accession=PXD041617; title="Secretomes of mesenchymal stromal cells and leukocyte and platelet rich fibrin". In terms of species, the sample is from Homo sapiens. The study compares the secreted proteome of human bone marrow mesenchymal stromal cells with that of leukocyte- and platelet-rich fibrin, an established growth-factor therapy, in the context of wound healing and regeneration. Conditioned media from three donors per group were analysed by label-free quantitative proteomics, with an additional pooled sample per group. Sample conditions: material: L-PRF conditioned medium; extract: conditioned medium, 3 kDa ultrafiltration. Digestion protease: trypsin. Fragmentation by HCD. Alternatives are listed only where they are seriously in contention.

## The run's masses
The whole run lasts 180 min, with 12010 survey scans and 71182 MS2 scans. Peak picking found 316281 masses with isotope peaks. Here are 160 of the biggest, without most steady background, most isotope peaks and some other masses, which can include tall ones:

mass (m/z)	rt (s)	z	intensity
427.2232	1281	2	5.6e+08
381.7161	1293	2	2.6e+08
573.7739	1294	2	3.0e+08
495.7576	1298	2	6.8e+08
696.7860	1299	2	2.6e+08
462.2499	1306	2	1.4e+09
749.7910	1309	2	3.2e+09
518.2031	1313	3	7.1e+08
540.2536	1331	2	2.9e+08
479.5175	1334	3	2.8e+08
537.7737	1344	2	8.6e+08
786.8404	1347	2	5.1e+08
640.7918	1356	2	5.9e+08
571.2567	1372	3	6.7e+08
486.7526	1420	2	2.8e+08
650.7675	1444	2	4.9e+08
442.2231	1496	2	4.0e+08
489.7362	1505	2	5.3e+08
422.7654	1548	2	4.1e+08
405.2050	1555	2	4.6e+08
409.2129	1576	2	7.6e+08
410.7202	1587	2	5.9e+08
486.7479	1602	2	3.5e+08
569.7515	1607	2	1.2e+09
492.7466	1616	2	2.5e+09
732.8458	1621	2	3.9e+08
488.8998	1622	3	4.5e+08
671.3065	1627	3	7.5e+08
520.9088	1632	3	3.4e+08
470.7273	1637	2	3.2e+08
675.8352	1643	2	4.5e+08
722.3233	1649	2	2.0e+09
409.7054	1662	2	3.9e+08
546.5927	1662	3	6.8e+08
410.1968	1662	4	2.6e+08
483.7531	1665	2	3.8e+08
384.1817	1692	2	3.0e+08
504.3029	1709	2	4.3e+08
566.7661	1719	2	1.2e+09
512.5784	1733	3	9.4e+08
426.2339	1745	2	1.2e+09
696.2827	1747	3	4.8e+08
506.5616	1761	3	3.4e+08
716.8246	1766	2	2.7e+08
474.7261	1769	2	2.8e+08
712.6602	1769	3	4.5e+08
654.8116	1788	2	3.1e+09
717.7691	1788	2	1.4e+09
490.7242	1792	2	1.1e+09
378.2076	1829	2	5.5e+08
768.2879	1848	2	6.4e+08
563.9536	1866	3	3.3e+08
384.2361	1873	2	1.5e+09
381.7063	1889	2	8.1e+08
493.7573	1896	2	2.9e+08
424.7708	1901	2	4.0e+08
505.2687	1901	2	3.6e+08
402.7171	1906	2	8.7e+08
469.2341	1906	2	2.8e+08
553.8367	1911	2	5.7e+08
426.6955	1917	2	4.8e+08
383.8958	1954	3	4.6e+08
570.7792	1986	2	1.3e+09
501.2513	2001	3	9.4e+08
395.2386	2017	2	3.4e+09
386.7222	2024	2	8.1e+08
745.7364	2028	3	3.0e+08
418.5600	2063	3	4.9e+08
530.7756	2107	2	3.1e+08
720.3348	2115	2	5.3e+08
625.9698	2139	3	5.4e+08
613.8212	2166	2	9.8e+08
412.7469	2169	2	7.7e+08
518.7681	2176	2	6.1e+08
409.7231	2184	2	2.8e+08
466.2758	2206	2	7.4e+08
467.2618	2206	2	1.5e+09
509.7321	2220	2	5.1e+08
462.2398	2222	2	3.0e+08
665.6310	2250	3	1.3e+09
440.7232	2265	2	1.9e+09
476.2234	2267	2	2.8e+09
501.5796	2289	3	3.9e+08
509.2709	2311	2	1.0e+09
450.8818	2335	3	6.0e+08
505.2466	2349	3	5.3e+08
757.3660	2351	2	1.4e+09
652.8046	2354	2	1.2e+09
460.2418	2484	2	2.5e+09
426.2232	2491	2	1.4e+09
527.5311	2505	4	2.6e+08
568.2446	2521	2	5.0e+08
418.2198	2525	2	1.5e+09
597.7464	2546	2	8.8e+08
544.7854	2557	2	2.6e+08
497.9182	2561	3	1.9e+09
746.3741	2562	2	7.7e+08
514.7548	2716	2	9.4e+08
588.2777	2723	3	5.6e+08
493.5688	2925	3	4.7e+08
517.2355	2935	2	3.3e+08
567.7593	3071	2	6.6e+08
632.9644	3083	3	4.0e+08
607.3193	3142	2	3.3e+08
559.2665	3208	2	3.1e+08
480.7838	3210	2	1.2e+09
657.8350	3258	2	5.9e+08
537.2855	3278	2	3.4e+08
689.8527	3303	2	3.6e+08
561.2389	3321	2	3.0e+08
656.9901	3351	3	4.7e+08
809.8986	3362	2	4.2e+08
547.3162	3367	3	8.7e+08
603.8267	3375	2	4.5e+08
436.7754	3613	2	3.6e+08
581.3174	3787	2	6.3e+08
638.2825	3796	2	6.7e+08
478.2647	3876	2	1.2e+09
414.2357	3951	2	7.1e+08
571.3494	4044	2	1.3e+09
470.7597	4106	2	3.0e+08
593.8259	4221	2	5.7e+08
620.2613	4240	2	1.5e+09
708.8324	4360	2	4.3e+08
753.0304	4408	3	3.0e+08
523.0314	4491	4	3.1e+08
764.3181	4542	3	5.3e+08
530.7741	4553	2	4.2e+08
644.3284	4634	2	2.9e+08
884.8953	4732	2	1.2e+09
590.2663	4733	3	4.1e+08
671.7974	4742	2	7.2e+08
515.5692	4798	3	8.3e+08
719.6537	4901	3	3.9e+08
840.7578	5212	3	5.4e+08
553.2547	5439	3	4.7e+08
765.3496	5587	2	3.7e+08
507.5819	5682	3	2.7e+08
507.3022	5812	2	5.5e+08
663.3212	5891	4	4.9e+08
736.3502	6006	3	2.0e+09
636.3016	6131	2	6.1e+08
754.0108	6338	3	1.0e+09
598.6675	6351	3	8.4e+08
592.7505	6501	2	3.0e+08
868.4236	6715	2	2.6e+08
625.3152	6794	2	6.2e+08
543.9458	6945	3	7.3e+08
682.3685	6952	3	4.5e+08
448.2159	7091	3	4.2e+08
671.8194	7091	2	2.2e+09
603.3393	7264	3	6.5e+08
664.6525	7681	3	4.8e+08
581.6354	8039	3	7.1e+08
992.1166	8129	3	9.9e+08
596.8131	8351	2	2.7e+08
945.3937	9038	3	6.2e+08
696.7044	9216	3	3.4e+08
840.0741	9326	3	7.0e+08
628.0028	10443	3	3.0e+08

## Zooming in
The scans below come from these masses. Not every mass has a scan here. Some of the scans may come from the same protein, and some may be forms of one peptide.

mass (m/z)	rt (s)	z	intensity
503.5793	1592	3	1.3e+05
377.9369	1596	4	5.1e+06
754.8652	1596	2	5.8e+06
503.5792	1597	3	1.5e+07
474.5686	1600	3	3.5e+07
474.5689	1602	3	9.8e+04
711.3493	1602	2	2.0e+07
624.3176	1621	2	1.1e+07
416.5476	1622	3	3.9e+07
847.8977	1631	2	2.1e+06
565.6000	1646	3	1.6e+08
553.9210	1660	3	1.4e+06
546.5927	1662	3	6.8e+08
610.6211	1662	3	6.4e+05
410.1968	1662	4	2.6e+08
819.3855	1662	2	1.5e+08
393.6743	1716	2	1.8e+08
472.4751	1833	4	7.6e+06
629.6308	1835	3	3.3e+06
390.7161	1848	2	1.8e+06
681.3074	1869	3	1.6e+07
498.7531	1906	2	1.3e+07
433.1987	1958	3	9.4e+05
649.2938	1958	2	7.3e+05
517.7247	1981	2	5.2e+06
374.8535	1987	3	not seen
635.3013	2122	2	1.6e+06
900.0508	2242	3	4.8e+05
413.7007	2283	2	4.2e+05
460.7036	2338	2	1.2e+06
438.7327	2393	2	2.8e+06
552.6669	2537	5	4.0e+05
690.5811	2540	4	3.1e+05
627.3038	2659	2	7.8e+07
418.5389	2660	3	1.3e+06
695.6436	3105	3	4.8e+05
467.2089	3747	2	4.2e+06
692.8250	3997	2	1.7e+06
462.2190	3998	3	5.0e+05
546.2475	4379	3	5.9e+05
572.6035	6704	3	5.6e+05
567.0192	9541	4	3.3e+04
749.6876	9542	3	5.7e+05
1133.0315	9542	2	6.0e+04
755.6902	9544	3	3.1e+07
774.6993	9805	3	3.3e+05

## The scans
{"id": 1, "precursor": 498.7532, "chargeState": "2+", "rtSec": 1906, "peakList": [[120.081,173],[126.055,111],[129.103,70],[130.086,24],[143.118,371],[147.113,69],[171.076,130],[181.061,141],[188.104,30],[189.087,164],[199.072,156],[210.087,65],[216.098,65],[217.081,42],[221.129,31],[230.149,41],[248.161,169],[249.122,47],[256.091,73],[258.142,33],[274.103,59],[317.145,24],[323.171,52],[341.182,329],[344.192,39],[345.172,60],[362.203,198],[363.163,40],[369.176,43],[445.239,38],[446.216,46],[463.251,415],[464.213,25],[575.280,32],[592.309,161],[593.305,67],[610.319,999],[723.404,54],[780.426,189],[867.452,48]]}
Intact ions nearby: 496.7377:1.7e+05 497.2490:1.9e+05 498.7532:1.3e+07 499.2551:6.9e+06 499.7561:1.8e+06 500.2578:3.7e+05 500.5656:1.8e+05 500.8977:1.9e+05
Peak assignments: 147.113 y1 +K; 248.161 y2 +T; 362.203 y3 +N; 463.251 y4 +T; 610.319 y5 +F; 723.404 y6 +I; 780.426 y7 +G; 867.452 y8 +S; 217.081 b2 +ES; 274.103 b3 +G; 129.103 y1-H2O; 130.086 y1-NH3; 230.149 y2-H2O; 344.192 y3-H2O; 445.239 y4-H2O; 592.309 y5-H2O; 199.072 b2-H2O; 256.091 b3-H2O; 369.176 b4-H2O; 189.087 a2; 188.104 internal TN-CO; 216.098 internal TN; 221.129 internal FT-CO; 249.122 internal FT; 317.145 internal TNT; 363.163 internal FTN; 464.213 internal FTNT; 120.081 F immonium
Candidate: ESGIFTNTK
Conf.: near certain, 99%
Also possible: none in contention

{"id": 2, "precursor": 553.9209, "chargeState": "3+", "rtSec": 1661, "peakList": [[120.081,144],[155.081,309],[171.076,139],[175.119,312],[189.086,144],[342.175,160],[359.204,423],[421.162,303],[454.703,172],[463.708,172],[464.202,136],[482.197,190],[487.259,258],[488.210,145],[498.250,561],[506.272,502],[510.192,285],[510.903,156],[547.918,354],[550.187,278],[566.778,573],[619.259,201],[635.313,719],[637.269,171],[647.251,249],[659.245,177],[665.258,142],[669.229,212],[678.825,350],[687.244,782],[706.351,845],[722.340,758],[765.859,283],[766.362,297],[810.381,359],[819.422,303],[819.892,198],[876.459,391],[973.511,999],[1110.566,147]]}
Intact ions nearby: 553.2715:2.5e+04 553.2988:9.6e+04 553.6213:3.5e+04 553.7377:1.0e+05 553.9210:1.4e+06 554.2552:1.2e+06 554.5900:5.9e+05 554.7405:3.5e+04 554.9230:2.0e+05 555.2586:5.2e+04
Peak assignments: -
Candidate: no peptide assigned

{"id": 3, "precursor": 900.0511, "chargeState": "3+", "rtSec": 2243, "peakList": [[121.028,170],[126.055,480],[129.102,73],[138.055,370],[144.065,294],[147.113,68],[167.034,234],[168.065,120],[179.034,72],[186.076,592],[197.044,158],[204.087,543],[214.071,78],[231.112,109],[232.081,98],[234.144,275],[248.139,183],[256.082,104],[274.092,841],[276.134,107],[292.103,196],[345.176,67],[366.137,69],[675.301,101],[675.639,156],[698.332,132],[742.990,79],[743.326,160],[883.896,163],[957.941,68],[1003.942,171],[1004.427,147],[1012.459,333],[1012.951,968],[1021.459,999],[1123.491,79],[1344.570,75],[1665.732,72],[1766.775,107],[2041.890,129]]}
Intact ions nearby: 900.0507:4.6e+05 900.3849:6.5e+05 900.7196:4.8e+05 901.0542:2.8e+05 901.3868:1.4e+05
Peak assignments: -
Candidate: no reliable match

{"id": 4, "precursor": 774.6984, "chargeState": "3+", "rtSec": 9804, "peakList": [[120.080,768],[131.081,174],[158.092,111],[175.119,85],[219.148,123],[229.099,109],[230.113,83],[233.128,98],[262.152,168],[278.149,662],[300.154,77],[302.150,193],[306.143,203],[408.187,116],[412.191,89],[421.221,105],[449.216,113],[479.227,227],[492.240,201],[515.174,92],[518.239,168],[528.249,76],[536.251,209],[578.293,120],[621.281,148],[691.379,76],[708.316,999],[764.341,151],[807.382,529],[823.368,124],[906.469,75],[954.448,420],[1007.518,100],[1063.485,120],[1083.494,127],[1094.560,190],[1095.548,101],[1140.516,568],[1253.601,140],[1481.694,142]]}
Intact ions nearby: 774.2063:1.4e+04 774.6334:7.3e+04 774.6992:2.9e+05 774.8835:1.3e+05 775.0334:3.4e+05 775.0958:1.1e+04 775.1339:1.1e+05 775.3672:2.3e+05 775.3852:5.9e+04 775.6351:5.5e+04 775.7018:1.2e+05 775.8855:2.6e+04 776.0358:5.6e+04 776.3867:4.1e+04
Peak assignments: 175.119 y1 +R; 262.152 y2 +S; 492.240 y4 +TE; 621.281 y5 +E; 708.316 y6 +S; 807.382 y7 +V; 954.448 y8 +F; 1083.494 y9 +E; 1140.516 y10 +G; 1253.601 y11 +L; 1481.694 y13 +PM; 306.143 b2 +[+57.0215]-TF; 158.092 y1-NH3; 823.368 b7-H2O; 131.081 a1; 278.149 a2; 229.099 internal PM; 300.154 internal LGE; 302.150 internal FPG; 449.216 internal FPGF; 479.227 internal FFSP; 528.249 internal PMLGE; 536.251 internal PGFFS; 120.080 F immonium
Candidate: [+57.0215]-TFPGFFSPMLGEFVSETESR
Conf.: toss-up, 55%
Also possible: none in contention

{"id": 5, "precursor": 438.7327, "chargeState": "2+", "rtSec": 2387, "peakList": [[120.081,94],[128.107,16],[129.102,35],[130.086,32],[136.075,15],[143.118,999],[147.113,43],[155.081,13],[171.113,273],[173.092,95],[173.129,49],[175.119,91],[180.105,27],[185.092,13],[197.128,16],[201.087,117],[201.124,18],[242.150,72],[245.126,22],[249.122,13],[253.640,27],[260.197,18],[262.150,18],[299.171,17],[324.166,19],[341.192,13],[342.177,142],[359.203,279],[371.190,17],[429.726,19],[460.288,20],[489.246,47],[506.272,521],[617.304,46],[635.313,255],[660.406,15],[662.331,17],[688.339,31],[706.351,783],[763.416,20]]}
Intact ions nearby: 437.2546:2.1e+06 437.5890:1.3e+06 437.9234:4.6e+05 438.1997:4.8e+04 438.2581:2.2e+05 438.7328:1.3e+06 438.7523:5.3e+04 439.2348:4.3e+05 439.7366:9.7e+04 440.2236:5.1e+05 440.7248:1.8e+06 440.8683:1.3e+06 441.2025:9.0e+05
Peak assignments: 175.119 y1 +R; 262.150 y2 +S; 359.203 y3 +P; 506.272 y4 +F; 253.640 y4++; 635.313 y5 +E; 706.351 y6 +A; 171.113 b2 +GI; 242.150 b3 +A; 371.190 b4 +E; 245.126 y2-NH3; 341.192 y3-H2O; 342.177 y3-NH3; 489.246 y4-NH3; 617.304 y5-H2O; 688.339 y6-H2O; 143.118 a2; 429.726 parent-H2O++; 173.092 internal AE-CO; 185.092 internal PS; 201.087 internal AE; 120.081 F immonium
Candidate: GIAEFPSR
Conf.: near certain, 99%
Also possible: none in contention

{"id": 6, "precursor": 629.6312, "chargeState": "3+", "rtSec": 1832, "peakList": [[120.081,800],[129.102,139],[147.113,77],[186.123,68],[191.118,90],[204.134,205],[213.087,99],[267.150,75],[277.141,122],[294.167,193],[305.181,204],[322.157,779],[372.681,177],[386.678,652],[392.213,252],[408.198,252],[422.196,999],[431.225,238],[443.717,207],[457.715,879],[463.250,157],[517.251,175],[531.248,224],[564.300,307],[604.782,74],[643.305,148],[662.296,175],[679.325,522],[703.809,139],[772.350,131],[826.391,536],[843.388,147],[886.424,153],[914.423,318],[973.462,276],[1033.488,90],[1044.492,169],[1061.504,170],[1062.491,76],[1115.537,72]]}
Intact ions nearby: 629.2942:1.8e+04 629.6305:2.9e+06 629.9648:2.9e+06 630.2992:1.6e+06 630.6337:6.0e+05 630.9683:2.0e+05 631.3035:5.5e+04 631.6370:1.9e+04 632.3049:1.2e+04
Peak assignments: 147.113 y1 +K; 204.134 y2 +G; 305.181 y3 +T; 392.213 y4 +S; 463.250 y5 +A; 564.300 y6 +T; 679.325 y7 +D; 826.391 y8 +F; 973.462 y9 +F; 1044.492 y10 +A; 1115.537 y11 +A; 294.167 b2 +HR; 431.225 b3 +H; 643.305 b5 +PD; 322.157 b5++; 772.350 b6 +E; 386.678 b6++; 843.388 b7 +A; 422.196 b7++; 914.423 b8 +A; 457.715 b8++; 531.248 b9++ +F; 604.782 b10++ +F; 662.296 b11++ +D; 129.102 y1-H2O; 186.123 y2-H2O; 277.141 b2-NH3; 703.809 b12-H2O++; 886.424 a8; 213.087 internal PD; 120.081 F immonium
Candidate: HRHPDEAAFFDTASTGK
Conf.: near certain, 99%
Also possible: none in contention

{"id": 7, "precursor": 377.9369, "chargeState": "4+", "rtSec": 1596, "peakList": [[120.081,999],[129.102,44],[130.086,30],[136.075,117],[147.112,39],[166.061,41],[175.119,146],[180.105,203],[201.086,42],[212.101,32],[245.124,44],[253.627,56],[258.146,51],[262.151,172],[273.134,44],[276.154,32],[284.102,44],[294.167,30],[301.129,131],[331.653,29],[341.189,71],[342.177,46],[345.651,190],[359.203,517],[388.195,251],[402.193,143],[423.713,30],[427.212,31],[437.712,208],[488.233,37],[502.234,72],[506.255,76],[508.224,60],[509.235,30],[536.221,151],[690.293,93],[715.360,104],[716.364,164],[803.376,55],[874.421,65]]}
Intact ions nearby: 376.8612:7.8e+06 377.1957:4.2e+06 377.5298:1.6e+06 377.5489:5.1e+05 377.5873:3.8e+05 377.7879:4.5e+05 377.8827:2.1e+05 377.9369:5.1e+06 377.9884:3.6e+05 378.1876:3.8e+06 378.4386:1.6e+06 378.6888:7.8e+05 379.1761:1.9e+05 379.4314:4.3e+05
Compared with scan 5, this peptide measures about 632.27 Da heavier. Shared peaks include scan 5's y1, y2 and y3. Moved by the same mass: scan 5's b2 to 803.376 (b8 here), b3 to 874.421 (b9 here).
Peak assignments: 175.119 y1 +R; 262.151 y2 +S; 359.203 y3 +P; 180.105 y3++; 536.221 b5; 690.293 b7 +PG; 345.651 b7++; 803.376 b8 +I; 402.193 b8++; 874.421 b9 +A; 437.712 b9++; 502.234 b10++ +E; 245.124 y2-NH3; 341.189 y3-H2O; 342.177 y3-NH3; 508.224 a5; 201.086 internal AE; 120.081 F immonium
Candidate: SSSHHPGIAEFPSR
Conf.: near certain, 99%
Also possible: none in contention

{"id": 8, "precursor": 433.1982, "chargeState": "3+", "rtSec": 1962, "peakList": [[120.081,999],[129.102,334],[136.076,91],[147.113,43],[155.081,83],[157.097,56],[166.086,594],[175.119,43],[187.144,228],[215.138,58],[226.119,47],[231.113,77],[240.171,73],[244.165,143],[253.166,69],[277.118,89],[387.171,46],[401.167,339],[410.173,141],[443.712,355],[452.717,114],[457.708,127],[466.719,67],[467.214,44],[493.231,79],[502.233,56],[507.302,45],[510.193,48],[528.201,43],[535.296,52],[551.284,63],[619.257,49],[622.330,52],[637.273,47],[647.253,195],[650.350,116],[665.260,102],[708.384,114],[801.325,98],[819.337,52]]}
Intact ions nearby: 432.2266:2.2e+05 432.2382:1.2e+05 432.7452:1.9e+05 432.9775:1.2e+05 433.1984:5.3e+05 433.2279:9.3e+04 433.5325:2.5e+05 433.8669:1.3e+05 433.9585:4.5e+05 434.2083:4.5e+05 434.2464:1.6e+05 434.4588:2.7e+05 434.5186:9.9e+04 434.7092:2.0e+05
Peak assignments: 166.086 y1 +F; 528.201 b5; 665.260 b6 +H; 819.337 b8 +PG; 410.173 b8++; 466.719 b9++ +I; 502.233 b10++ +A; 277.118 y2-H2O; 510.193 b5-H2O; 647.253 b6-H2O; 801.325 b8-H2O; 401.167 b8-H2O++; 457.708 b9-H2O++; 493.231 b10-H2O++; 637.273 a6; 155.081 internal PG; 120.081 F immonium
Candidate: ESSSHHPGIAEF
Conf.: near certain, 99%
Also possible: none in contention

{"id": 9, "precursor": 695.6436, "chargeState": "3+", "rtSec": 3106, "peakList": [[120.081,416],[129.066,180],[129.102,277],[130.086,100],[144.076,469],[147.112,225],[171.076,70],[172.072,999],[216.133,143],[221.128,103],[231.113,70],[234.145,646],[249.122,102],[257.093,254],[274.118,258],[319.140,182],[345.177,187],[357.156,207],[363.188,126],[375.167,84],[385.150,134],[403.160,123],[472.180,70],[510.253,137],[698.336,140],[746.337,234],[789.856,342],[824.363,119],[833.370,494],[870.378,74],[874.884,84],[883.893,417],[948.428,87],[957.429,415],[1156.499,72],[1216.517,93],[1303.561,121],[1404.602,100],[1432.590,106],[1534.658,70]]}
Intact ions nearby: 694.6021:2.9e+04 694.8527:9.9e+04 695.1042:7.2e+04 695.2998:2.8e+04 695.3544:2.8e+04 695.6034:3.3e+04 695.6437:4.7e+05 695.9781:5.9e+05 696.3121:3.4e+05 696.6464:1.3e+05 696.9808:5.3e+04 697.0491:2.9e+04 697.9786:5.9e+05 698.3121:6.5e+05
Peak assignments: 147.112 y1 +K; 234.145 y2 +S; 363.188 y3 +E; 510.253 y4 +F; 698.336 y6 +ST; 870.378 y8 +GD; 746.337 y13++; 789.856 y14++ +S; 833.370 y15++ +S; 883.893 y16++ +T; 957.429 y17++ +F; 172.072 b1 +[+43.0058]-Q; 319.140 b2 +F; 129.102 y1-H2O; 130.086 y1-NH3; 216.133 y2-H2O; 345.177 y3-H2O; 824.363 y15-H2O++; 874.884 y16-H2O++; 948.428 y17-H2O++; 403.160 b3-NH3; 144.076 a1; 221.128 internal FT-CO; 231.113 internal FT-H2O; 249.122 internal FT; 120.081 F immonium
Candidate: [+43.0058]-QFTSSTSYNRGDSTFESK
Conf.: very likely, 90%
Also possible: none in contention

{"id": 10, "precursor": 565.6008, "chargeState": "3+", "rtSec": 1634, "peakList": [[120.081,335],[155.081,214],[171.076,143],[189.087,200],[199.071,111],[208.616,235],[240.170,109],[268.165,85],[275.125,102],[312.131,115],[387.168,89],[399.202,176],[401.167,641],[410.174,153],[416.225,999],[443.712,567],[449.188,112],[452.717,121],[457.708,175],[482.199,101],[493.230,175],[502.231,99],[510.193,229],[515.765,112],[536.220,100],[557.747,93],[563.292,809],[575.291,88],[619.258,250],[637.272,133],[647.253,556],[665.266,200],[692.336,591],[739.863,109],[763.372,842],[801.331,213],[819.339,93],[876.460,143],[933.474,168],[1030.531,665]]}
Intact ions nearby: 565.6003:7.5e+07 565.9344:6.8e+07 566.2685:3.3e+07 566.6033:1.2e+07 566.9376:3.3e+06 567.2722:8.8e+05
Peak assignments: -
Candidate: unidentified

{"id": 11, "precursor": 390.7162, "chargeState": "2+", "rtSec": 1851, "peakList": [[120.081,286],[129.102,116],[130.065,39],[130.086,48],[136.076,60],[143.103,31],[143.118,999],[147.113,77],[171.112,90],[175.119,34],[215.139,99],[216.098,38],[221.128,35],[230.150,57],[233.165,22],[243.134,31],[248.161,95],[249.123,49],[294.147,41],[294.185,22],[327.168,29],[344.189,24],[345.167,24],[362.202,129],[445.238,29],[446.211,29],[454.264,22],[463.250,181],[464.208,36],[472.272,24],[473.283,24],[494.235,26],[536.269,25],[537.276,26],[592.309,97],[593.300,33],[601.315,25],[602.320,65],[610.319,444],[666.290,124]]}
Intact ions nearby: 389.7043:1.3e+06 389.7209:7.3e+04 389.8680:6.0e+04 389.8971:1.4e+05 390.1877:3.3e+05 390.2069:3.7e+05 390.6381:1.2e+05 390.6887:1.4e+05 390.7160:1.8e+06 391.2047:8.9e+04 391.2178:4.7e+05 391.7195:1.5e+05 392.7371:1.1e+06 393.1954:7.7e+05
Relative to scan 1, this peptide measures about 216.07 Da lighter. The peaks in common include that scan's y1, y2, y3, y4 and y5.
Peak assignments: 147.113 y1 +K; 248.161 y2 +T; 362.202 y3 +N; 463.250 y4 +T; 610.319 y5 +F; 171.112 b2 +GI; 129.102 y1-H2O; 130.086 y1-NH3; 230.150 y2-H2O; 344.189 y3-H2O; 445.238 y4-H2O; 592.309 y5-H2O; 143.118 a2; 216.098 internal TN; 221.128 internal FT-CO; 249.123 internal FT; 120.081 F immonium
Candidate: GIFTNTK
Conf.: near certain, 99%
Also possible: none in contention

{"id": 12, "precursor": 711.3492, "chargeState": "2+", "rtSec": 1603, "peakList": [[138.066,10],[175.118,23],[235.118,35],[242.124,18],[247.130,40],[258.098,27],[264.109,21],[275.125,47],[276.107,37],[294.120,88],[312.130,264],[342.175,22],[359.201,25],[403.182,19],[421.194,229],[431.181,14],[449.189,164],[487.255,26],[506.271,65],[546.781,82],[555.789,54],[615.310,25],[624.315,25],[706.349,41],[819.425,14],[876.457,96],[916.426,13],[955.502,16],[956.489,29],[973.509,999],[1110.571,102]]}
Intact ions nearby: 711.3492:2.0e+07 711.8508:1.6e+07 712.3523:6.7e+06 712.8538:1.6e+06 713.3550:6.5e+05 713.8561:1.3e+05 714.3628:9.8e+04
Relative to scan 7, this peptide measures about 87.03 Da lighter. Shared peaks include scan 7's y1 and y3. Moved by the same mass: that scan's b5 to 449.189 (b4 here).
Peak assignments: 175.118 y1 +R; 359.201 y3 +PS; 506.271 y4 +F; 706.349 y6 +AE; 819.425 y7 +I; 876.457 y8 +G; 973.509 y9 +P; 487.255 y9++; 1110.571 y10 +H; 555.789 y10++; 624.315 y11++ +H; 312.130 b3 +SSH; 449.189 b4 +H; 916.426 b9; 342.175 y3-NH3; 955.502 y9-H2O; 956.489 y9-NH3; 546.781 y10-H2O++; 615.310 y11-H2O++; 294.120 b3-H2O; 431.181 b4-H2O; 421.194 a4; 235.118 internal HP; 247.130 internal HH-CO; 275.125 internal HH
Candidate: SSHHPGIAEFPSR
Conf.: near certain, 99%
Also possible: none in contention

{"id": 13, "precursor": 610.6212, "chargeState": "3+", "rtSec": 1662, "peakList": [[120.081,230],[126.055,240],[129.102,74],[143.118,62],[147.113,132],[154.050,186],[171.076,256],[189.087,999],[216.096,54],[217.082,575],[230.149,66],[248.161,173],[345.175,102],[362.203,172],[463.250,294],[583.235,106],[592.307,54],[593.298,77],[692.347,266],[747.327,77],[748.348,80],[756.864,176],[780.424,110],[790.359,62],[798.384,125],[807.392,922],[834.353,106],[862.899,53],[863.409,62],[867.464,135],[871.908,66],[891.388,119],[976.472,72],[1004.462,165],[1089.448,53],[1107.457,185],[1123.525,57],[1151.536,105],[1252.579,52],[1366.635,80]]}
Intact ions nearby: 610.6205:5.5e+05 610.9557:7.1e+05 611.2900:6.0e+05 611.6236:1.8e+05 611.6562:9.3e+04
Relative to scan 1, this peptide measures about 833.35 Da heavier. Recurring here: scan 1's y1, y2, y3, y4, y7 and y8. Shifted by that mass: scan 1's b3 to 1107.457 (b11 here).
Peak assignments: 147.113 y1 +K; 248.161 y2 +T; 362.203 y3 +N; 463.250 y4 +T; 780.424 y7 +GIF; 867.464 y8 +S; 692.347 y13++; 756.864 y14++ +E; 807.392 y15++ +T; 871.908 y16++ +E; 217.082 b2 +SE; 747.327 b7; 834.353 b8 +S; 1107.457 b11 +ESG; 129.102 y1-H2O; 230.149 y2-H2O; 345.175 y3-NH3; 592.307 y5-H2O; 593.298 y5-NH3; 1123.525 y11-NH3; 748.348 y14-NH3++; 798.384 y15-H2O++; 1089.448 b11-H2O; 189.087 a2; 216.096 internal TN; 120.081 F immonium
Candidate: SETESRGSESGIFTNTK
Conf.: near certain, 99%
Also possible: none in contention

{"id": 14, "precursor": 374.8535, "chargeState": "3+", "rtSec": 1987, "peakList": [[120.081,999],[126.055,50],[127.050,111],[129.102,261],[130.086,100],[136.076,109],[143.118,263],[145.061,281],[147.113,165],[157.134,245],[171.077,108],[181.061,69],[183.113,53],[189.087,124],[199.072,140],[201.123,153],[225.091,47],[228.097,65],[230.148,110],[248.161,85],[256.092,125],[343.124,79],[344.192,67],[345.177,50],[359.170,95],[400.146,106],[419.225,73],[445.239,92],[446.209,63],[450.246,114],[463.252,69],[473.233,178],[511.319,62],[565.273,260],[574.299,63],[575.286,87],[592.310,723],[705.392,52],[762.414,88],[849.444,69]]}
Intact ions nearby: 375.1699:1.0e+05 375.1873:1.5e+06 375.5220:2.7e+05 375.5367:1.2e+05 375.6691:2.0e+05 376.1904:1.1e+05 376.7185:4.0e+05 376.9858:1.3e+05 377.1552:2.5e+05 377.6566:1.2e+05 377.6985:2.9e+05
Peak assignments: -
Candidate: no peptide assigned

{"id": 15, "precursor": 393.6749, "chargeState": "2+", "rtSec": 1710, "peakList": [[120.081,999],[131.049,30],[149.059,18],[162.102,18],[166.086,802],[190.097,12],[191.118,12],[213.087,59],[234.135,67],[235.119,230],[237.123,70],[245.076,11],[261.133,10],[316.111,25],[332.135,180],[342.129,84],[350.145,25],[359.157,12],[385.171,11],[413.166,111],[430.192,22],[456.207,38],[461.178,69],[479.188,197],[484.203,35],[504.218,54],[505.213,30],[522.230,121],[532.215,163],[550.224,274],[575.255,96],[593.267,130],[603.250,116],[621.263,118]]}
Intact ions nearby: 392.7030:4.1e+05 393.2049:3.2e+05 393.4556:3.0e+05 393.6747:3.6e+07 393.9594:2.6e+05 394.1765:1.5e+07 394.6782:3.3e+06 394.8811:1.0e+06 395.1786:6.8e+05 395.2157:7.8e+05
Peak assignments: 166.086 y1 +F; 237.123 y2 +A; 235.119 b2 +HP; 350.145 b3 +D; 479.188 b4 +E; 550.224 b5 +A; 621.263 b6 +A; 332.135 b3-H2O; 461.178 b4-H2O; 532.215 b5-H2O; 603.250 b6-H2O; 522.230 a5; 593.267 a6; 213.087 internal PD; 245.076 internal DE; 316.111 internal DEA; 342.129 internal PDE; 413.166 internal PDEA; 484.203 internal PDEAA; 120.081 F immonium
Candidate: HPDEAAF
Conf.: near certain, 98%
Also possible: none in contention

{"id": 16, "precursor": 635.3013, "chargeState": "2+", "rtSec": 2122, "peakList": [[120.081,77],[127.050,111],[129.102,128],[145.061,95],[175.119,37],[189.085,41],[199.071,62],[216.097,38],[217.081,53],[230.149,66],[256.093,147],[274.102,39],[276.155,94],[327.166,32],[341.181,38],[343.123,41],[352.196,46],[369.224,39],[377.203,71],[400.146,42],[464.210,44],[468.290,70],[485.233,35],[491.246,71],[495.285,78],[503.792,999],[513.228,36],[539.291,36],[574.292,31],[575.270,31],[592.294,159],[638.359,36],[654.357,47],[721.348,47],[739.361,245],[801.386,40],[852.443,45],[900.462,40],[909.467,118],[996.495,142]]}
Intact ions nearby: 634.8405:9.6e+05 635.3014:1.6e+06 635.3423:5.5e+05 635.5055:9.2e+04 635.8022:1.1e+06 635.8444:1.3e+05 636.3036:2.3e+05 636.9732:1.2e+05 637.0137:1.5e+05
Peak assignments: 276.155 y2 +KE; 377.203 y3 +T; 491.246 y4 +N; 592.294 y5 +T; 739.361 y6 +F; 852.443 y7 +I; 909.467 y8 +G; 996.495 y9 +S; 145.061 b2 +GS; 274.102 b3 +E; 575.270 y5-NH3; 721.348 y6-H2O; 127.050 b2-H2O; 256.093 b3-H2O; 343.123 b4-H2O; 400.146 b5-H2O; 513.228 b6-H2O; 189.085 internal SE-CO; 199.071 internal SE-H2O; 216.097 internal TN; 217.081 internal SE; 230.149 internal TK; 120.081 F immonium
Candidate: GSESGIFTNTKE
Conf.: near certain, 99%
Also possible: none in contention

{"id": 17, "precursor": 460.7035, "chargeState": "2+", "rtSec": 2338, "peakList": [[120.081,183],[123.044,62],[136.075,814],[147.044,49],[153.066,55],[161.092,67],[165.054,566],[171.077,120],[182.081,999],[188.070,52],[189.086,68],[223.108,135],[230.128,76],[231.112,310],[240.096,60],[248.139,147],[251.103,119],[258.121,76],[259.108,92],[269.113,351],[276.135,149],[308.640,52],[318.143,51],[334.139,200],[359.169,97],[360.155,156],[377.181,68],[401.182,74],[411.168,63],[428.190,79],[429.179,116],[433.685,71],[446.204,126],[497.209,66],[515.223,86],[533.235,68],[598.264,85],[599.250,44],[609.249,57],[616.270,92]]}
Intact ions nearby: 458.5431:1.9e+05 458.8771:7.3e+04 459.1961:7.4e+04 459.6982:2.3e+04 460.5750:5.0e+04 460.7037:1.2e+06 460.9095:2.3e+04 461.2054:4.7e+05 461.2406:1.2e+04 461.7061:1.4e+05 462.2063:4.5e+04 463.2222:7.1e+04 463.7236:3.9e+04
Peak assignments: 182.081 y1 +Y; 269.113 y2 +S; 276.135 b2 +QF; 377.181 b3 +T; 251.103 y2-H2O; 258.121 b2-H2O; 259.108 b2-NH3; 359.169 b3-H2O; 360.155 b3-NH3; 446.204 b4-H2O; 533.235 b5-H2O; 248.139 a2; 161.092 internal TS-CO; 171.077 internal TS-H2O; 189.086 internal TS; 120.081 F immonium; 136.075 Y immonium
Candidate: QFTSSTSY
Conf.: very likely, 95%
Also possible: none in contention

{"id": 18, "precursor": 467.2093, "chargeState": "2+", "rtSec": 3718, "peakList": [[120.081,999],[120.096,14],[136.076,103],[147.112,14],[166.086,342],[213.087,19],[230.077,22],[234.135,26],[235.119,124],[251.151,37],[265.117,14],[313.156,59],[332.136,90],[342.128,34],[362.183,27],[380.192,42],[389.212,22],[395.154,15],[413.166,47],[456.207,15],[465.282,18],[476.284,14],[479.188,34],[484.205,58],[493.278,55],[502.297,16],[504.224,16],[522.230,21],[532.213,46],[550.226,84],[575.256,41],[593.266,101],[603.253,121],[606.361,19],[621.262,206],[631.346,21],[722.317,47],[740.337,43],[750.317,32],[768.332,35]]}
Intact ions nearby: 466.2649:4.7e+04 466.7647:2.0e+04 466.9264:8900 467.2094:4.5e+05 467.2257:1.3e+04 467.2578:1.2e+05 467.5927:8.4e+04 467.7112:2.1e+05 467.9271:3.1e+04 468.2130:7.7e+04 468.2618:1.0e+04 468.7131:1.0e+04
Compared with scan 15, this peptide measures about 147.07 Da heavier. Shared peaks include that scan's b2, b4, b5, b6 and y1.
Peak assignments: 166.086 y1 +F; 313.156 y2 +F; 235.119 b2 +HP; 479.188 b4 +DE; 550.226 b5 +A; 621.262 b6 +A; 768.332 b7 +F; 332.136 b3-H2O; 532.213 b5-H2O; 603.253 b6-H2O; 750.317 b7-H2O; 522.230 a5; 593.266 a6; 740.337 a7; 213.087 internal PD; 342.128 internal PDE; 413.166 internal PDEA; 484.205 internal PDEAA; 120.081 F immonium
Candidate: HPDEAAFF
Conf.: near certain, 99%
Also possible: none in contention

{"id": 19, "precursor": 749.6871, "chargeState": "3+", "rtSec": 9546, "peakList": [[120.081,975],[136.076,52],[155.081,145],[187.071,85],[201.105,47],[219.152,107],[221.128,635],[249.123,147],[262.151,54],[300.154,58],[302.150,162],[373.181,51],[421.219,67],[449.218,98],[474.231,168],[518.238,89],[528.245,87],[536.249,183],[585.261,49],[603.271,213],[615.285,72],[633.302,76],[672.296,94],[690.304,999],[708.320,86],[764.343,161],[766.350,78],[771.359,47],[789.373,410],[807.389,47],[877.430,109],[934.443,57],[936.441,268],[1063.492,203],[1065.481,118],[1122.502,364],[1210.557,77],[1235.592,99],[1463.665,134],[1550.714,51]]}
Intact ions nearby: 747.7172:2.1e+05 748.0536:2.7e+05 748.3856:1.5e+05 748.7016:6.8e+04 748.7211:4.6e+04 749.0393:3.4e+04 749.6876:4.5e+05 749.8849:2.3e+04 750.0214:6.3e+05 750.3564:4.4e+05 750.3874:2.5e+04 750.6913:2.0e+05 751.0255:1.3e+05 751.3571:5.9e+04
Peak assignments: -
Candidate: no reliable match

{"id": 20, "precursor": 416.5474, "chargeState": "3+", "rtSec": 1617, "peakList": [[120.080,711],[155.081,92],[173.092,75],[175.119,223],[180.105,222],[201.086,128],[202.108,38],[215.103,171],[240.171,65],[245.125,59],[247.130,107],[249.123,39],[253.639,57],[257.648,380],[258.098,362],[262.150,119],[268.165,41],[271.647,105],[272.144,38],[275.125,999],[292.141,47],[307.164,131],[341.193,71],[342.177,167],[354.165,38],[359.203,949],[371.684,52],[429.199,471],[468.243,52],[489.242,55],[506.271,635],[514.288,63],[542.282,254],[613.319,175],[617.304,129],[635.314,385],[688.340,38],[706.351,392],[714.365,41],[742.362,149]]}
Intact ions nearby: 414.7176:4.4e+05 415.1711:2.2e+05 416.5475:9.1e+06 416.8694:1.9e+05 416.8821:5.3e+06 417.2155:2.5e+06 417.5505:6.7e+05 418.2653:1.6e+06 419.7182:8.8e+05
Against scan 12, this peptide measures about 174.06 Da lighter. Recurring here: that scan's y1, y3, y4 and y6. Shifted by that mass: scan 12's b4 to 275.125 (b2 here), b9 to 742.362 (b7 here).
Peak assignments: 175.119 y1 +R; 262.150 y2 +S; 359.203 y3 +P; 180.105 y3++; 506.271 y4 +F; 253.639 y4++; 635.314 y5 +E; 706.351 y6 +A; 275.125 b2 +HH; 429.199 b4 +PG; 215.103 b4++; 542.282 b5 +I; 271.647 b5++; 613.319 b6 +A; 307.164 b6++; 742.362 b7 +E; 371.684 b7++; 245.125 y2-NH3; 341.193 y3-H2O; 342.177 y3-NH3; 489.242 y4-NH3; 617.304 y5-H2O; 688.340 y6-H2O; 354.165 b3-H2O; 247.130 a2; 514.288 a5; 714.365 a7; 155.081 internal PG; 173.092 internal AE-CO; 201.086 internal AE; 268.165 internal PGI; 292.141 internal HPG; 468.243 internal PGIAE; 120.080 F immonium
Candidate: HHPGIAEFPSR
Conf.: near certain, 99%
Also possible: none in contention

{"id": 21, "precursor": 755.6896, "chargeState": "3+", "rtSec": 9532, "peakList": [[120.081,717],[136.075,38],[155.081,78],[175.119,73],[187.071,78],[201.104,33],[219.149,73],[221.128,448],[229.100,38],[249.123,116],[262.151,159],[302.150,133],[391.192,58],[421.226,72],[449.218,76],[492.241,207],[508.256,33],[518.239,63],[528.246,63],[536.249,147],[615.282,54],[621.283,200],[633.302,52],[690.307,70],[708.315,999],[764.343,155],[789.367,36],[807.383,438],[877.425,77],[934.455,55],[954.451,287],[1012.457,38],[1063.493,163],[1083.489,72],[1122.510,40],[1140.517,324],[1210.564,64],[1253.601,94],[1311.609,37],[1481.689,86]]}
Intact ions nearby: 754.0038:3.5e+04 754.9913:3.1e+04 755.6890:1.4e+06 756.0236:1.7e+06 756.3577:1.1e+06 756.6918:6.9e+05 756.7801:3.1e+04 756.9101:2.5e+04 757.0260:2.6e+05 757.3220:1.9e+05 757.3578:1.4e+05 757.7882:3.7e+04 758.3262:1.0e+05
Peak assignments: 175.119 y1 +R; 262.151 y2 +S; 391.192 y3 +E; 492.241 y4 +T; 621.283 y5 +E; 708.315 y6 +S; 807.383 y7 +V; 954.451 y8 +F; 1083.489 y9 +E; 1140.517 y10 +G; 1253.601 y11 +L; 1481.689 y13 +PM; 249.123 b2 +TF; 1012.457 b9; 1311.609 b12 +LGE; 690.307 y6-H2O; 789.367 y7-H2O; 1122.510 y10-H2O; 221.128 a2; 155.081 internal PG; 187.071 internal GE; 201.104 internal PM-CO; 229.100 internal PM; 302.150 internal FPG; 449.218 internal FPGF; 528.246 internal PMLGE; 536.249 internal PGFFS; 633.302 internal PGFFSP; 120.081 F immonium
Candidate: TFPGFFSPMLGEFVSETESR
Conf.: near certain, 99%
Also possible: none in contention

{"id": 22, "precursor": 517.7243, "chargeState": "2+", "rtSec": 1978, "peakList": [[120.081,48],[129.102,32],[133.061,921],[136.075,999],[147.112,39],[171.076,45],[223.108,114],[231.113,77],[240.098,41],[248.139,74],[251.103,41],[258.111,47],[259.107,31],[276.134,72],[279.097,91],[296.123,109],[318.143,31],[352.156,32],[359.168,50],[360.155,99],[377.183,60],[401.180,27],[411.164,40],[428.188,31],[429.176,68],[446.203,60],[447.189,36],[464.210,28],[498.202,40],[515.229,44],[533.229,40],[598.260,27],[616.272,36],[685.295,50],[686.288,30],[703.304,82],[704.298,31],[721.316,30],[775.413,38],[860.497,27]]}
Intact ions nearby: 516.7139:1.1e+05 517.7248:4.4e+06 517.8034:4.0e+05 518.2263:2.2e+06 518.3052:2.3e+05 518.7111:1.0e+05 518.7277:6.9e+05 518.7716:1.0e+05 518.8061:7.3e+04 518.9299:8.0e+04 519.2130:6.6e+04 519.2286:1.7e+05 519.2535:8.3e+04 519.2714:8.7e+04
Against scan 17, this peptide measures about 114.04 Da heavier. The peaks in common include scan 17's b2 and b3. Moved by the same mass: that scan's y1 to 296.123 (y2 here).
Peak assignments: 133.061 y1 +N; 296.123 y2 +Y; 276.134 b2 +QF; 377.183 b3 +T; 464.210 b4 +S; 279.097 y2-NH3; 259.107 b2-NH3; 359.168 b3-H2O; 360.155 b3-NH3; 446.203 b4-H2O; 447.189 b4-NH3; 533.229 b5-H2O; 721.316 b7-H2O; 248.139 a2; 223.108 internal SY-CO; 251.103 internal SY; 120.081 F immonium; 136.075 Y immonium
Candidate: QFTSSTSYN
Conf.: near certain, 99%
Also possible: none in contention

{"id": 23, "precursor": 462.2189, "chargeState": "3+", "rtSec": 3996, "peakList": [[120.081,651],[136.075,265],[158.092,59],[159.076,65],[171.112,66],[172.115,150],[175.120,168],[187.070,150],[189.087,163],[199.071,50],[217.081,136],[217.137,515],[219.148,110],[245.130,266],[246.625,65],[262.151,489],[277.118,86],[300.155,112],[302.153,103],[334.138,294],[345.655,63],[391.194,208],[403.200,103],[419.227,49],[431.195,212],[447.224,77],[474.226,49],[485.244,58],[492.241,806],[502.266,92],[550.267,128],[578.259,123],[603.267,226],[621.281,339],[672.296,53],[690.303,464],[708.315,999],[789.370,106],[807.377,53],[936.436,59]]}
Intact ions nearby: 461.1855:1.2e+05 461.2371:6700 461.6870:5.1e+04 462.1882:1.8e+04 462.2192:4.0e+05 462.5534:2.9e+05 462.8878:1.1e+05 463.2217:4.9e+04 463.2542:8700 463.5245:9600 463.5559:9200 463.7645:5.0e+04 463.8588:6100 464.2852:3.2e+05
Against scan 21, this peptide measures about 880.41 Da lighter. Recurring here: scan 21's y1, y2, y3, y4, y5, y6 and y7. Moved by the same mass: scan 21's b12 to 431.195 (b4 here).
Peak assignments: 175.120 y1 +R; 262.151 y2 +S; 391.194 y3 +E; 492.241 y4 +T; 246.625 y4++; 621.281 y5 +E; 708.315 y6 +S; 807.377 y7 +V; 245.130 b2 +ML; 302.153 b3 +G; 431.195 b4 +E; 578.259 b5 +F; 158.092 y1-NH3; 474.226 y4-H2O; 603.267 y5-H2O; 690.303 y6-H2O; 345.655 y6-H2O++; 789.370 y7-H2O; 936.436 y8-H2O; 217.137 a2; 403.200 a4; 550.267 a5; 159.076 internal GE-CO; 171.112 internal LG; 187.070 internal GE; 189.087 internal SE-CO; 199.071 internal SE-H2O; 217.081 internal SE; 277.118 internal EF; 300.155 internal LGE; 334.138 internal GEF; 447.224 internal LGEF; 120.081 F immonium
Candidate: MLGEFVSETESR
Conf.: near certain, 99%
Also possible: none in contention

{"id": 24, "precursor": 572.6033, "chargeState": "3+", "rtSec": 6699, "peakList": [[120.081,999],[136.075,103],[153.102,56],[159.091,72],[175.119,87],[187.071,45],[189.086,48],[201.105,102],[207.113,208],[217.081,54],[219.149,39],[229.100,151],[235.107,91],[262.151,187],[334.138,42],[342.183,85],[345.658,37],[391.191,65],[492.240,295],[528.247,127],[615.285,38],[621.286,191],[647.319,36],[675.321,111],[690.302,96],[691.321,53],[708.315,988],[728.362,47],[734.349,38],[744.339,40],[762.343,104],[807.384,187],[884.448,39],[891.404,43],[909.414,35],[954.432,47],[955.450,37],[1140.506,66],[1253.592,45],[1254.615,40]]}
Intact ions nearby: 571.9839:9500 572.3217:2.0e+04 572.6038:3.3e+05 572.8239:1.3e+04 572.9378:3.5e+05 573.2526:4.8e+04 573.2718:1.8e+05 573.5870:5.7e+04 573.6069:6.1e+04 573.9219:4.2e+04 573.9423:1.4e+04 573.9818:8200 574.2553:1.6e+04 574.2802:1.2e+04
Compared with scan 23, the neutral mass is about 331.15 Da heavier. Shared peaks include scan 23's y1, y2, y3, y4, y5, y6 and y7. Moved by the same mass: scan 23's b4 to 762.343 (b7 here), b5 to 909.414 (b8 here).
Peak assignments: 175.119 y1 +R; 262.151 y2 +S; 391.191 y3 +E; 492.240 y4 +T; 621.286 y5 +E; 708.315 y6 +S; 807.384 y7 +V; 1140.506 y10 +GEF; 1253.592 y11 +L; 235.107 b2 +FS; 762.343 b7; 909.414 b8 +F; 690.302 y6-H2O; 345.658 y6-H2O++; 615.285 b6-H2O; 744.339 b7-H2O; 891.404 b8-H2O; 207.113 a2; 734.349 a7; 187.071 internal GE; 189.086 internal SE-CO; 201.105 internal PM-CO; 217.081 internal SE; 229.100 internal PM; 334.138 internal GEF; 342.183 internal PML; 528.247 internal PMLGE; 120.081 F immonium
Candidate: FSPMLGEFVSETESR
Conf.: near certain, 99%
Also possible: none in contention

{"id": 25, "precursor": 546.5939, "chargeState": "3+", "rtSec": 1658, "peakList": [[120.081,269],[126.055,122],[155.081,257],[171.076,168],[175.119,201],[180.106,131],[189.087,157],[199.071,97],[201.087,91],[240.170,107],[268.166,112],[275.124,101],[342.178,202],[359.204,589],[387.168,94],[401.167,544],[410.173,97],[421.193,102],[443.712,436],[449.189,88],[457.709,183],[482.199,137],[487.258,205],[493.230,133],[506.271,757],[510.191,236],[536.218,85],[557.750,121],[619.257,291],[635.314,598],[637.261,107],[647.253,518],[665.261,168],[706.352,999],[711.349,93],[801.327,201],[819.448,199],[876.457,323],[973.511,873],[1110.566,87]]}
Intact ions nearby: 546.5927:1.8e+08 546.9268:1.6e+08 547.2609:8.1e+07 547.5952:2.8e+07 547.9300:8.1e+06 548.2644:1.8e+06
Relative to scan 7, this peptide measures about 129.04 Da heavier. The peaks in common include that scan's y1, y3 and y3++. Moved by the same mass, divided by the ion's charge: that scan's b5 to 665.261 (b6 here), b7++ to 410.173 (b8++ here).
Peak assignments: 175.119 y1 +R; 359.204 y3 +PS; 180.106 y3++; 506.271 y4 +F; 635.314 y5 +E; 706.352 y6 +A; 876.457 y8 +GI; 973.511 y9 +P; 487.258 y9++; 1110.566 y10 +H; 711.349 y13++ +SSH; 665.261 b6; 410.173 b8++ +PG; 342.178 y3-NH3; 199.071 b2-H2O; 510.191 b5-H2O; 647.253 b6-H2O; 801.327 b8-H2O; 401.167 b8-H2O++; 457.709 b9-H2O++; 493.230 b10-H2O++; 557.750 b11-H2O++; 189.087 a2; 155.081 internal PG; 201.087 internal AE; 268.166 internal PGI; 275.124 internal HH; 449.189 internal SSHH; 120.081 F immonium
Candidate: ESSSHHPGIAEFPSR
Conf.: near certain, 99%
Also possible: none in contention

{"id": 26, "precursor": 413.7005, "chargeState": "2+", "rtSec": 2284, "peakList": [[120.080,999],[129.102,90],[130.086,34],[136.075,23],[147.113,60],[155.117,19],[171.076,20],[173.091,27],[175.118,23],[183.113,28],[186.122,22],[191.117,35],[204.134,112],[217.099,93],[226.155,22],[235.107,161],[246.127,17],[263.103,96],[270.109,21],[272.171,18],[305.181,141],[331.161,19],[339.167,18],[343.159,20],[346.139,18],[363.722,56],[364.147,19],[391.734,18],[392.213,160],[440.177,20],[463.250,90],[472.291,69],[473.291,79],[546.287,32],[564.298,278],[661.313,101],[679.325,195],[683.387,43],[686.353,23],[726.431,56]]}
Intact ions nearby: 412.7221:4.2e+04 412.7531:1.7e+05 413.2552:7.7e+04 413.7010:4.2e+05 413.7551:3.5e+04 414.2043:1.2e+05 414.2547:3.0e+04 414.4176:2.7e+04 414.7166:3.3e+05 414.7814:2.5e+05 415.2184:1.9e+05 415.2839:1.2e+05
Compared with scan 6, this peptide measures about 1060.49 Da lighter. The peaks in common include scan 6's y1, y2, y3, y4, y5, y6 and y7.
Peak assignments: 147.113 y1 +K; 204.134 y2 +G; 305.181 y3 +T; 392.213 y4 +S; 463.250 y5 +A; 564.298 y6 +T; 679.325 y7 +D; 263.103 b2 +FD; 364.147 b3 +T; 129.102 y1-H2O; 130.086 y1-NH3; 186.122 y2-H2O; 546.287 y6-H2O; 661.313 y7-H2O; 331.161 y7-H2O++; 346.139 b3-H2O; 235.107 a2; 173.091 internal TA; 120.080 F immonium
Candidate: FDTASTGK
Conf.: near certain, 99%
Also possible: none in contention

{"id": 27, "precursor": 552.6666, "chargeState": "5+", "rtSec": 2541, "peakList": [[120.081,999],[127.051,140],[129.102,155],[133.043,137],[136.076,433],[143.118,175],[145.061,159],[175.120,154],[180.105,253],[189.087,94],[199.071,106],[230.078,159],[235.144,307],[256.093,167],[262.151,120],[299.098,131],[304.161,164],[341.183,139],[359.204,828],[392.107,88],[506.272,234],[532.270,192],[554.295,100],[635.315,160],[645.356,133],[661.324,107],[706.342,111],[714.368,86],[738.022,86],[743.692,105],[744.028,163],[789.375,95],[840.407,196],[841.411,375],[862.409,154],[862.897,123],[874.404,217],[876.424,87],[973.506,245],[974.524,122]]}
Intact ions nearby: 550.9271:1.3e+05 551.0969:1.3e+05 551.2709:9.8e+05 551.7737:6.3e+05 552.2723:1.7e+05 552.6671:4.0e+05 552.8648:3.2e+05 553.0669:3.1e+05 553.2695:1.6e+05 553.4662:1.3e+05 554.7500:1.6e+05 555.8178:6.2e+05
Relative to scan 25, this peptide measures about 1121.54 Da heavier. Shared peaks include scan 25's y1, y3, y3++, y4, y5 and y9.
Peak assignments: 175.120 y1 +R; 262.151 y2 +S; 359.204 y3 +P; 180.105 y3++; 506.272 y4 +F; 635.315 y5 +E; 973.506 y9; 743.692 y20+++; 145.061 b2 +GS; 862.409 b25+++; 127.051 b2-H2O; 256.093 b3-H2O; 120.081 F immonium; 744.028 y20+++ M+1
Candidate: GSESGIFTNTKESSSHHPGIAEFPSR
Conf.: very likely, 90%
Also possible: none in contention

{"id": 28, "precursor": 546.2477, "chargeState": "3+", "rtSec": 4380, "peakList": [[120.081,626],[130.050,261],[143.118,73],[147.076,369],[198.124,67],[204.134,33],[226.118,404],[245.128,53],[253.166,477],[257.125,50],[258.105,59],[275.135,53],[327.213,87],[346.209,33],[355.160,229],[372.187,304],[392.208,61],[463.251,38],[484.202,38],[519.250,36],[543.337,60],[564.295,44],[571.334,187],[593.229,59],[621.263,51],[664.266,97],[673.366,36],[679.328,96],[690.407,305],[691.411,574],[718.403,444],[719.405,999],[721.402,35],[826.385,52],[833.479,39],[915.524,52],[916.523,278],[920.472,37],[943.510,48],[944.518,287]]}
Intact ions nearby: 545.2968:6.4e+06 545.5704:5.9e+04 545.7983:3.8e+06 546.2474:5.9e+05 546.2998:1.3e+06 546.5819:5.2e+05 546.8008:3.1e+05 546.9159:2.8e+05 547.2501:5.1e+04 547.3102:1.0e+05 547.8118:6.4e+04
Against scan 6, the neutral mass is about 250.15 Da lighter. The peaks in common include that scan's y2, y4, y5, y6, y7 and y8. Moved by the same mass: that scan's b7 to 593.229 (b5 here), b8 to 664.266 (b6 here).
Peak assignments: 204.134 y2 +GK; 392.208 y4 +ST; 463.251 y5 +A; 564.295 y6 +T; 679.328 y7 +D; 826.385 y8 +F; 593.229 b5; 664.266 b6 +A; 120.081 F immonium
Candidate: [+43.0058]-HPDEAAFFDTASTGK
Conf.: likely, 65%
Also possible: none in contention

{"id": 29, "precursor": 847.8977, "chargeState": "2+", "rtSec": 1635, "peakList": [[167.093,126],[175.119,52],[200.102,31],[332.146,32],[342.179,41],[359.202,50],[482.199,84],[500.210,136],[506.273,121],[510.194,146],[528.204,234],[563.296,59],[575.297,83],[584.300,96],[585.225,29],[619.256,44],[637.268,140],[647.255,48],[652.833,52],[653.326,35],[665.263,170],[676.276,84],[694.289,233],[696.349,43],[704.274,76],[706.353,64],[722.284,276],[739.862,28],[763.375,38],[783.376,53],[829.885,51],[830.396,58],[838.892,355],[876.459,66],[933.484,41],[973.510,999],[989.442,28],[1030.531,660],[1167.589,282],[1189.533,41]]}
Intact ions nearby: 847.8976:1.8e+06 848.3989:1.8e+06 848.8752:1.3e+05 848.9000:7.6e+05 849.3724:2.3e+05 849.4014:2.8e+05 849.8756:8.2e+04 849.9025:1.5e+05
Relative to scan 25, the neutral mass is about 57.02 Da heavier. The peaks in common include scan 25's y1, y3, y4, y6, y8 and y9. Shifted by that mass, divided by the ion's charge: scan 25's b6 to 722.284, y10 to 1167.589, y13++ to 739.862.
Peak assignments: 175.119 y1 +R; 359.202 y3 +PS; 506.273 y4 +F; 706.353 y6 +AE; 876.459 y8 +GI; 973.510 y9 +P; 1167.589 y10 +H[+57.0215]; 584.300 y10++; 652.833 y11++ +H; 696.349 y12++ +S; 739.862 y13++ +S; 783.376 y14++ +S; 528.204 b5; 722.284 b6 +H[+57.0215]; 989.442 b9 +PGI; 1189.533 b11 +AE; 342.179 y3-NH3; 575.297 y10-H2O++; 510.194 b5-H2O; 704.274 b6-H2O; 500.210 a5; 694.289 a6; 838.892 parent-H2O++; 332.146 internal HH[+57.0215]
Candidate: ESSSHH[+57.0215]PGIAEFPSR
Conf.: toss-up, 55%
Also possible: ESSSHHPGIAE[+57.0215]FPSR, long shot, 5%
Positional isomers that this scan does not fully resolve.

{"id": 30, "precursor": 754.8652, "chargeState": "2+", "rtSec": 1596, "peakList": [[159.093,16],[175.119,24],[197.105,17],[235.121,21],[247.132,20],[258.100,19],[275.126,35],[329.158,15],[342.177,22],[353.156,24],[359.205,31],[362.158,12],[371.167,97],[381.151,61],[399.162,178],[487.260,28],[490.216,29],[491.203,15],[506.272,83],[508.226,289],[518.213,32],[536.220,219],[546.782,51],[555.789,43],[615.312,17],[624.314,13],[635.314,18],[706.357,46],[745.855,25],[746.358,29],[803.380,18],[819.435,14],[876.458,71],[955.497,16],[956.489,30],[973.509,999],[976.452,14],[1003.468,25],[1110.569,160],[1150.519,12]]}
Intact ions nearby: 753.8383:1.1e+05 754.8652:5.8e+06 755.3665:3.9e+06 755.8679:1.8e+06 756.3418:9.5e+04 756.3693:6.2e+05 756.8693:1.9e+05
Same neutral mass as scan 7, in a different charge state and at about the same time. Shared peaks include scan 7's b5, b8, y1 and y3.
Peak assignments: 175.119 y1 +R; 359.205 y3 +PS; 506.272 y4 +F; 635.314 y5 +E; 706.357 y6 +A; 819.435 y7 +I; 876.458 y8 +G; 973.509 y9 +P; 487.260 y9++; 1110.569 y10 +H; 555.789 y10++; 624.314 y11++ +H; 399.162 b4; 536.220 b5 +H; 803.380 b8 +PGI; 1003.468 b10 +AE; 1150.519 b11 +F; 342.177 y3-NH3; 955.497 y9-H2O; 956.489 y9-NH3; 546.782 y10-H2O++; 615.312 y11-H2O++; 381.151 b4-H2O; 518.213 b5-H2O; 371.167 a4; 508.226 a5; 745.855 parent-H2O++; 746.358 parent-NH3++; 235.121 internal HP; 247.132 internal HH-CO; 275.126 internal HH; 362.158 internal SHH
Candidate: SSSHHPGIAEFPSR
Conf.: near certain, 99%
Also possible: none in contention

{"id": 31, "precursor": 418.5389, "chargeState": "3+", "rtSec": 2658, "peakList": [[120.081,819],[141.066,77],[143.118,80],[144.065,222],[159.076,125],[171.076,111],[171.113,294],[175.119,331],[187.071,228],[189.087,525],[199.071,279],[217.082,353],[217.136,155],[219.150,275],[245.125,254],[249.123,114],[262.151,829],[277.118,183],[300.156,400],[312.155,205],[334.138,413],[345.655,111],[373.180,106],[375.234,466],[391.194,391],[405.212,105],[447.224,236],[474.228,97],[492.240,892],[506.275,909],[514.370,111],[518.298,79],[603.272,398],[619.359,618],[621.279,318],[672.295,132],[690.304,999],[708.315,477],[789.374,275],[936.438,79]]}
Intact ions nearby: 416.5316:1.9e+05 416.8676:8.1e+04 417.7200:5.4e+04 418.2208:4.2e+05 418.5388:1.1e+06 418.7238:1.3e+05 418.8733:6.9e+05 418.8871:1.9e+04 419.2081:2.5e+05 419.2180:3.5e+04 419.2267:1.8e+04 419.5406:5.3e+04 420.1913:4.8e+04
Compared with scan 23, this peptide measures about 131.04 Da lighter. Shared peaks include that scan's y1, y2, y3, y4, y5 and y6. Moved by the same mass: scan 23's b3 to 171.113 (b2 here), b4 to 300.156 (b3 here), b5 to 447.224 (b4 here).
Peak assignments: 175.119 y1 +R; 262.151 y2 +S; 391.194 y3 +E; 492.240 y4 +T; 621.279 y5 +E; 708.315 y6 +S; 171.113 b2 +LG; 300.156 b3 +E; 447.224 b4 +F; 245.125 y2-NH3; 373.180 y3-H2O; 474.228 y4-H2O; 603.272 y5-H2O; 690.304 y6-H2O; 345.655 y6-H2O++; 789.374 y7-H2O; 936.438 y8-H2O; 143.118 a2; 159.076 internal GE-CO; 187.071 internal GE; 189.087 internal SE-CO; 199.071 internal SE-H2O; 217.082 internal SE; 249.123 internal EF-CO; 277.118 internal EF; 334.138 internal GEF; 120.081 F immonium
Candidate: LGEFVSETESR
Conf.: near certain, 99%
Also possible: none in contention

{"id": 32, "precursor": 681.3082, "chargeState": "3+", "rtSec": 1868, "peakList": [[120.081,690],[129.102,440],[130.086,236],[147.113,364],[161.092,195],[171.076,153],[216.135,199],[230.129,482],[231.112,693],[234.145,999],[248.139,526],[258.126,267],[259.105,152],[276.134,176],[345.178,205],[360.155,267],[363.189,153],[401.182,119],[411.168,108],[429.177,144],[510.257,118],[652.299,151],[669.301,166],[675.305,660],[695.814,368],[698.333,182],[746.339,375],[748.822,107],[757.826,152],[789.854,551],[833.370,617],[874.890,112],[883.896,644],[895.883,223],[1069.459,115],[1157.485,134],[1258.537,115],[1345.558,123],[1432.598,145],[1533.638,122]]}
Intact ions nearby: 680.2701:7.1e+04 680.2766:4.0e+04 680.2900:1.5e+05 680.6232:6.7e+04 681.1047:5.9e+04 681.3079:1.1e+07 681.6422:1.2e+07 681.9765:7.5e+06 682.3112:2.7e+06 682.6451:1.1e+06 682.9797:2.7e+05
Against scan 9, this peptide measures about 43.01 Da lighter. The peaks in common include that scan's y2, y3, y4, y6, y13++, y14++, y15++ and y16++. Moved by the same mass: scan 9's b2 to 276.134.
Peak assignments: 147.113 y1 +K; 234.145 y2 +S; 363.189 y3 +E; 510.257 y4 +F; 698.333 y6 +ST; 695.814 y12++; 746.339 y13++ +T; 789.854 y14++ +S; 833.370 y15++ +S; 883.896 y16++ +T; 276.134 b2 +QF; 652.299 b6; 129.102 y1-H2O; 130.086 y1-NH3; 216.135 y2-H2O; 345.178 y3-H2O; 874.890 y16-H2O++; 258.126 b2-H2O; 259.105 b2-NH3; 360.155 b3-NH3; 757.826 b14-H2O++; 895.883 b16-H2O++; 248.139 a2; 675.305 parent-H2O+++; 120.081 F immonium
Candidate: QFTSSTSYNRGDSTFESK
Conf.: near certain, 99%
Also possible: none in contention

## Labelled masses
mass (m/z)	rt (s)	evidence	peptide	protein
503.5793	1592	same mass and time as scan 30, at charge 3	SSSHHPGIAEFPSR	FGA
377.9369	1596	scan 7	SSSHHPGIAEFPSR	FGA
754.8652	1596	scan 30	SSSHHPGIAEFPSR	FGA
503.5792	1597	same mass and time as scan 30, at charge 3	SSSHHPGIAEFPSR	FGA
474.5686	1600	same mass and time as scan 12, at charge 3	SSHHPGIAEFPSR	FGA
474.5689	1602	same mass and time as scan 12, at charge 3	SSHHPGIAEFPSR	FGA
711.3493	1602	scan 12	SSHHPGIAEFPSR	FGA
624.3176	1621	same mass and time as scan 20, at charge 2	HHPGIAEFPSR	FGA
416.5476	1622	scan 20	HHPGIAEFPSR	FGA
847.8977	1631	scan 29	ESSSHH[+57.0215]PGIAEFPSR (uncertain)	FGA, if the peptide is right
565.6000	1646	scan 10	unknown	-
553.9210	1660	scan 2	unknown	-
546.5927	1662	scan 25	ESSSHHPGIAEFPSR	FGA
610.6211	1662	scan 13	SETESRGSESGIFTNTK	FGA
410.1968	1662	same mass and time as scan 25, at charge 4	ESSSHHPGIAEFPSR	FGA
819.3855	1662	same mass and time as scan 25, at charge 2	ESSSHHPGIAEFPSR	FGA
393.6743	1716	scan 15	HPDEAAF	FGA
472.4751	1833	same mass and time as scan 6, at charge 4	HRHPDEAAFFDTASTGK	FGA
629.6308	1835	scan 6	HRHPDEAAFFDTASTGK	FGA
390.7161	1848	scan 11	GIFTNTK	FGA
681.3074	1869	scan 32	QFTSSTSYNRGDSTFESK	FGA
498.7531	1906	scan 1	ESGIFTNTK	FGA
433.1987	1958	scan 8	ESSSHHPGIAEF	FGA
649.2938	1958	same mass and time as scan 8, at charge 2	ESSSHHPGIAEF	FGA
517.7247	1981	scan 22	QFTSSTSYN	FGA
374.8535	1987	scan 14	unknown	-
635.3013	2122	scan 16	GSESGIFTNTKE	FGA
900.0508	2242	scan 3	unknown	-
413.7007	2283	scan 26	FDTASTGK	FGA
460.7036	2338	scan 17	QFTSSTSY	FGA
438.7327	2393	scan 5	GIAEFPSR	FGA
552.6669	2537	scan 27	GSESGIFTNTKESSSHHPGIAEFPSR	FGA
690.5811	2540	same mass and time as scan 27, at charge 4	GSESGIFTNTKESSSHHPGIAEFPSR	FGA
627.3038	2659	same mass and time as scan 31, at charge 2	LGEFVSETESR	FGA
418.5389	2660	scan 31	LGEFVSETESR	FGA
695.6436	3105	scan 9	[+43.0058]-QFTSSTSYNRGDSTFESK	FGA
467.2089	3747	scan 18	HPDEAAFF	FGA
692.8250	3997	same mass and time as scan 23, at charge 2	MLGEFVSETESR	FGA
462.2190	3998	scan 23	MLGEFVSETESR	FGA
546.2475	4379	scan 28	[+43.0058]-HPDEAAFFDTASTGK (uncertain)	FGA, if the peptide is right
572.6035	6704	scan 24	FSPMLGEFVSETESR	FGA
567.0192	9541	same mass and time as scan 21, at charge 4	TFPGFFSPMLGEFVSETESR	FGA
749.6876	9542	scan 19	unknown	-
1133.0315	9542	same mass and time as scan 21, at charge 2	TFPGFFSPMLGEFVSETESR	FGA
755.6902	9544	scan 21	TFPGFFSPMLGEFVSETESR	FGA
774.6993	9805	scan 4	[+57.0215]-TFPGFFSPMLGEFVSETESR (uncertain)	FGA, if the peptide is right

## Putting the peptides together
- Scans 1, 5, 6, 7, 8, 9, 11, 12, 13, 15, 16, 17, 18, 20, 21, 22, 23, 24, 25, 26, 27, 30, 31 and 32: 22 peptides of Fibrinogen alpha chain (FGA, P02671). These scans cover residues 511-573 and 582-599 of its 866 residues. Scans 4, 28 and 29 may belong here too.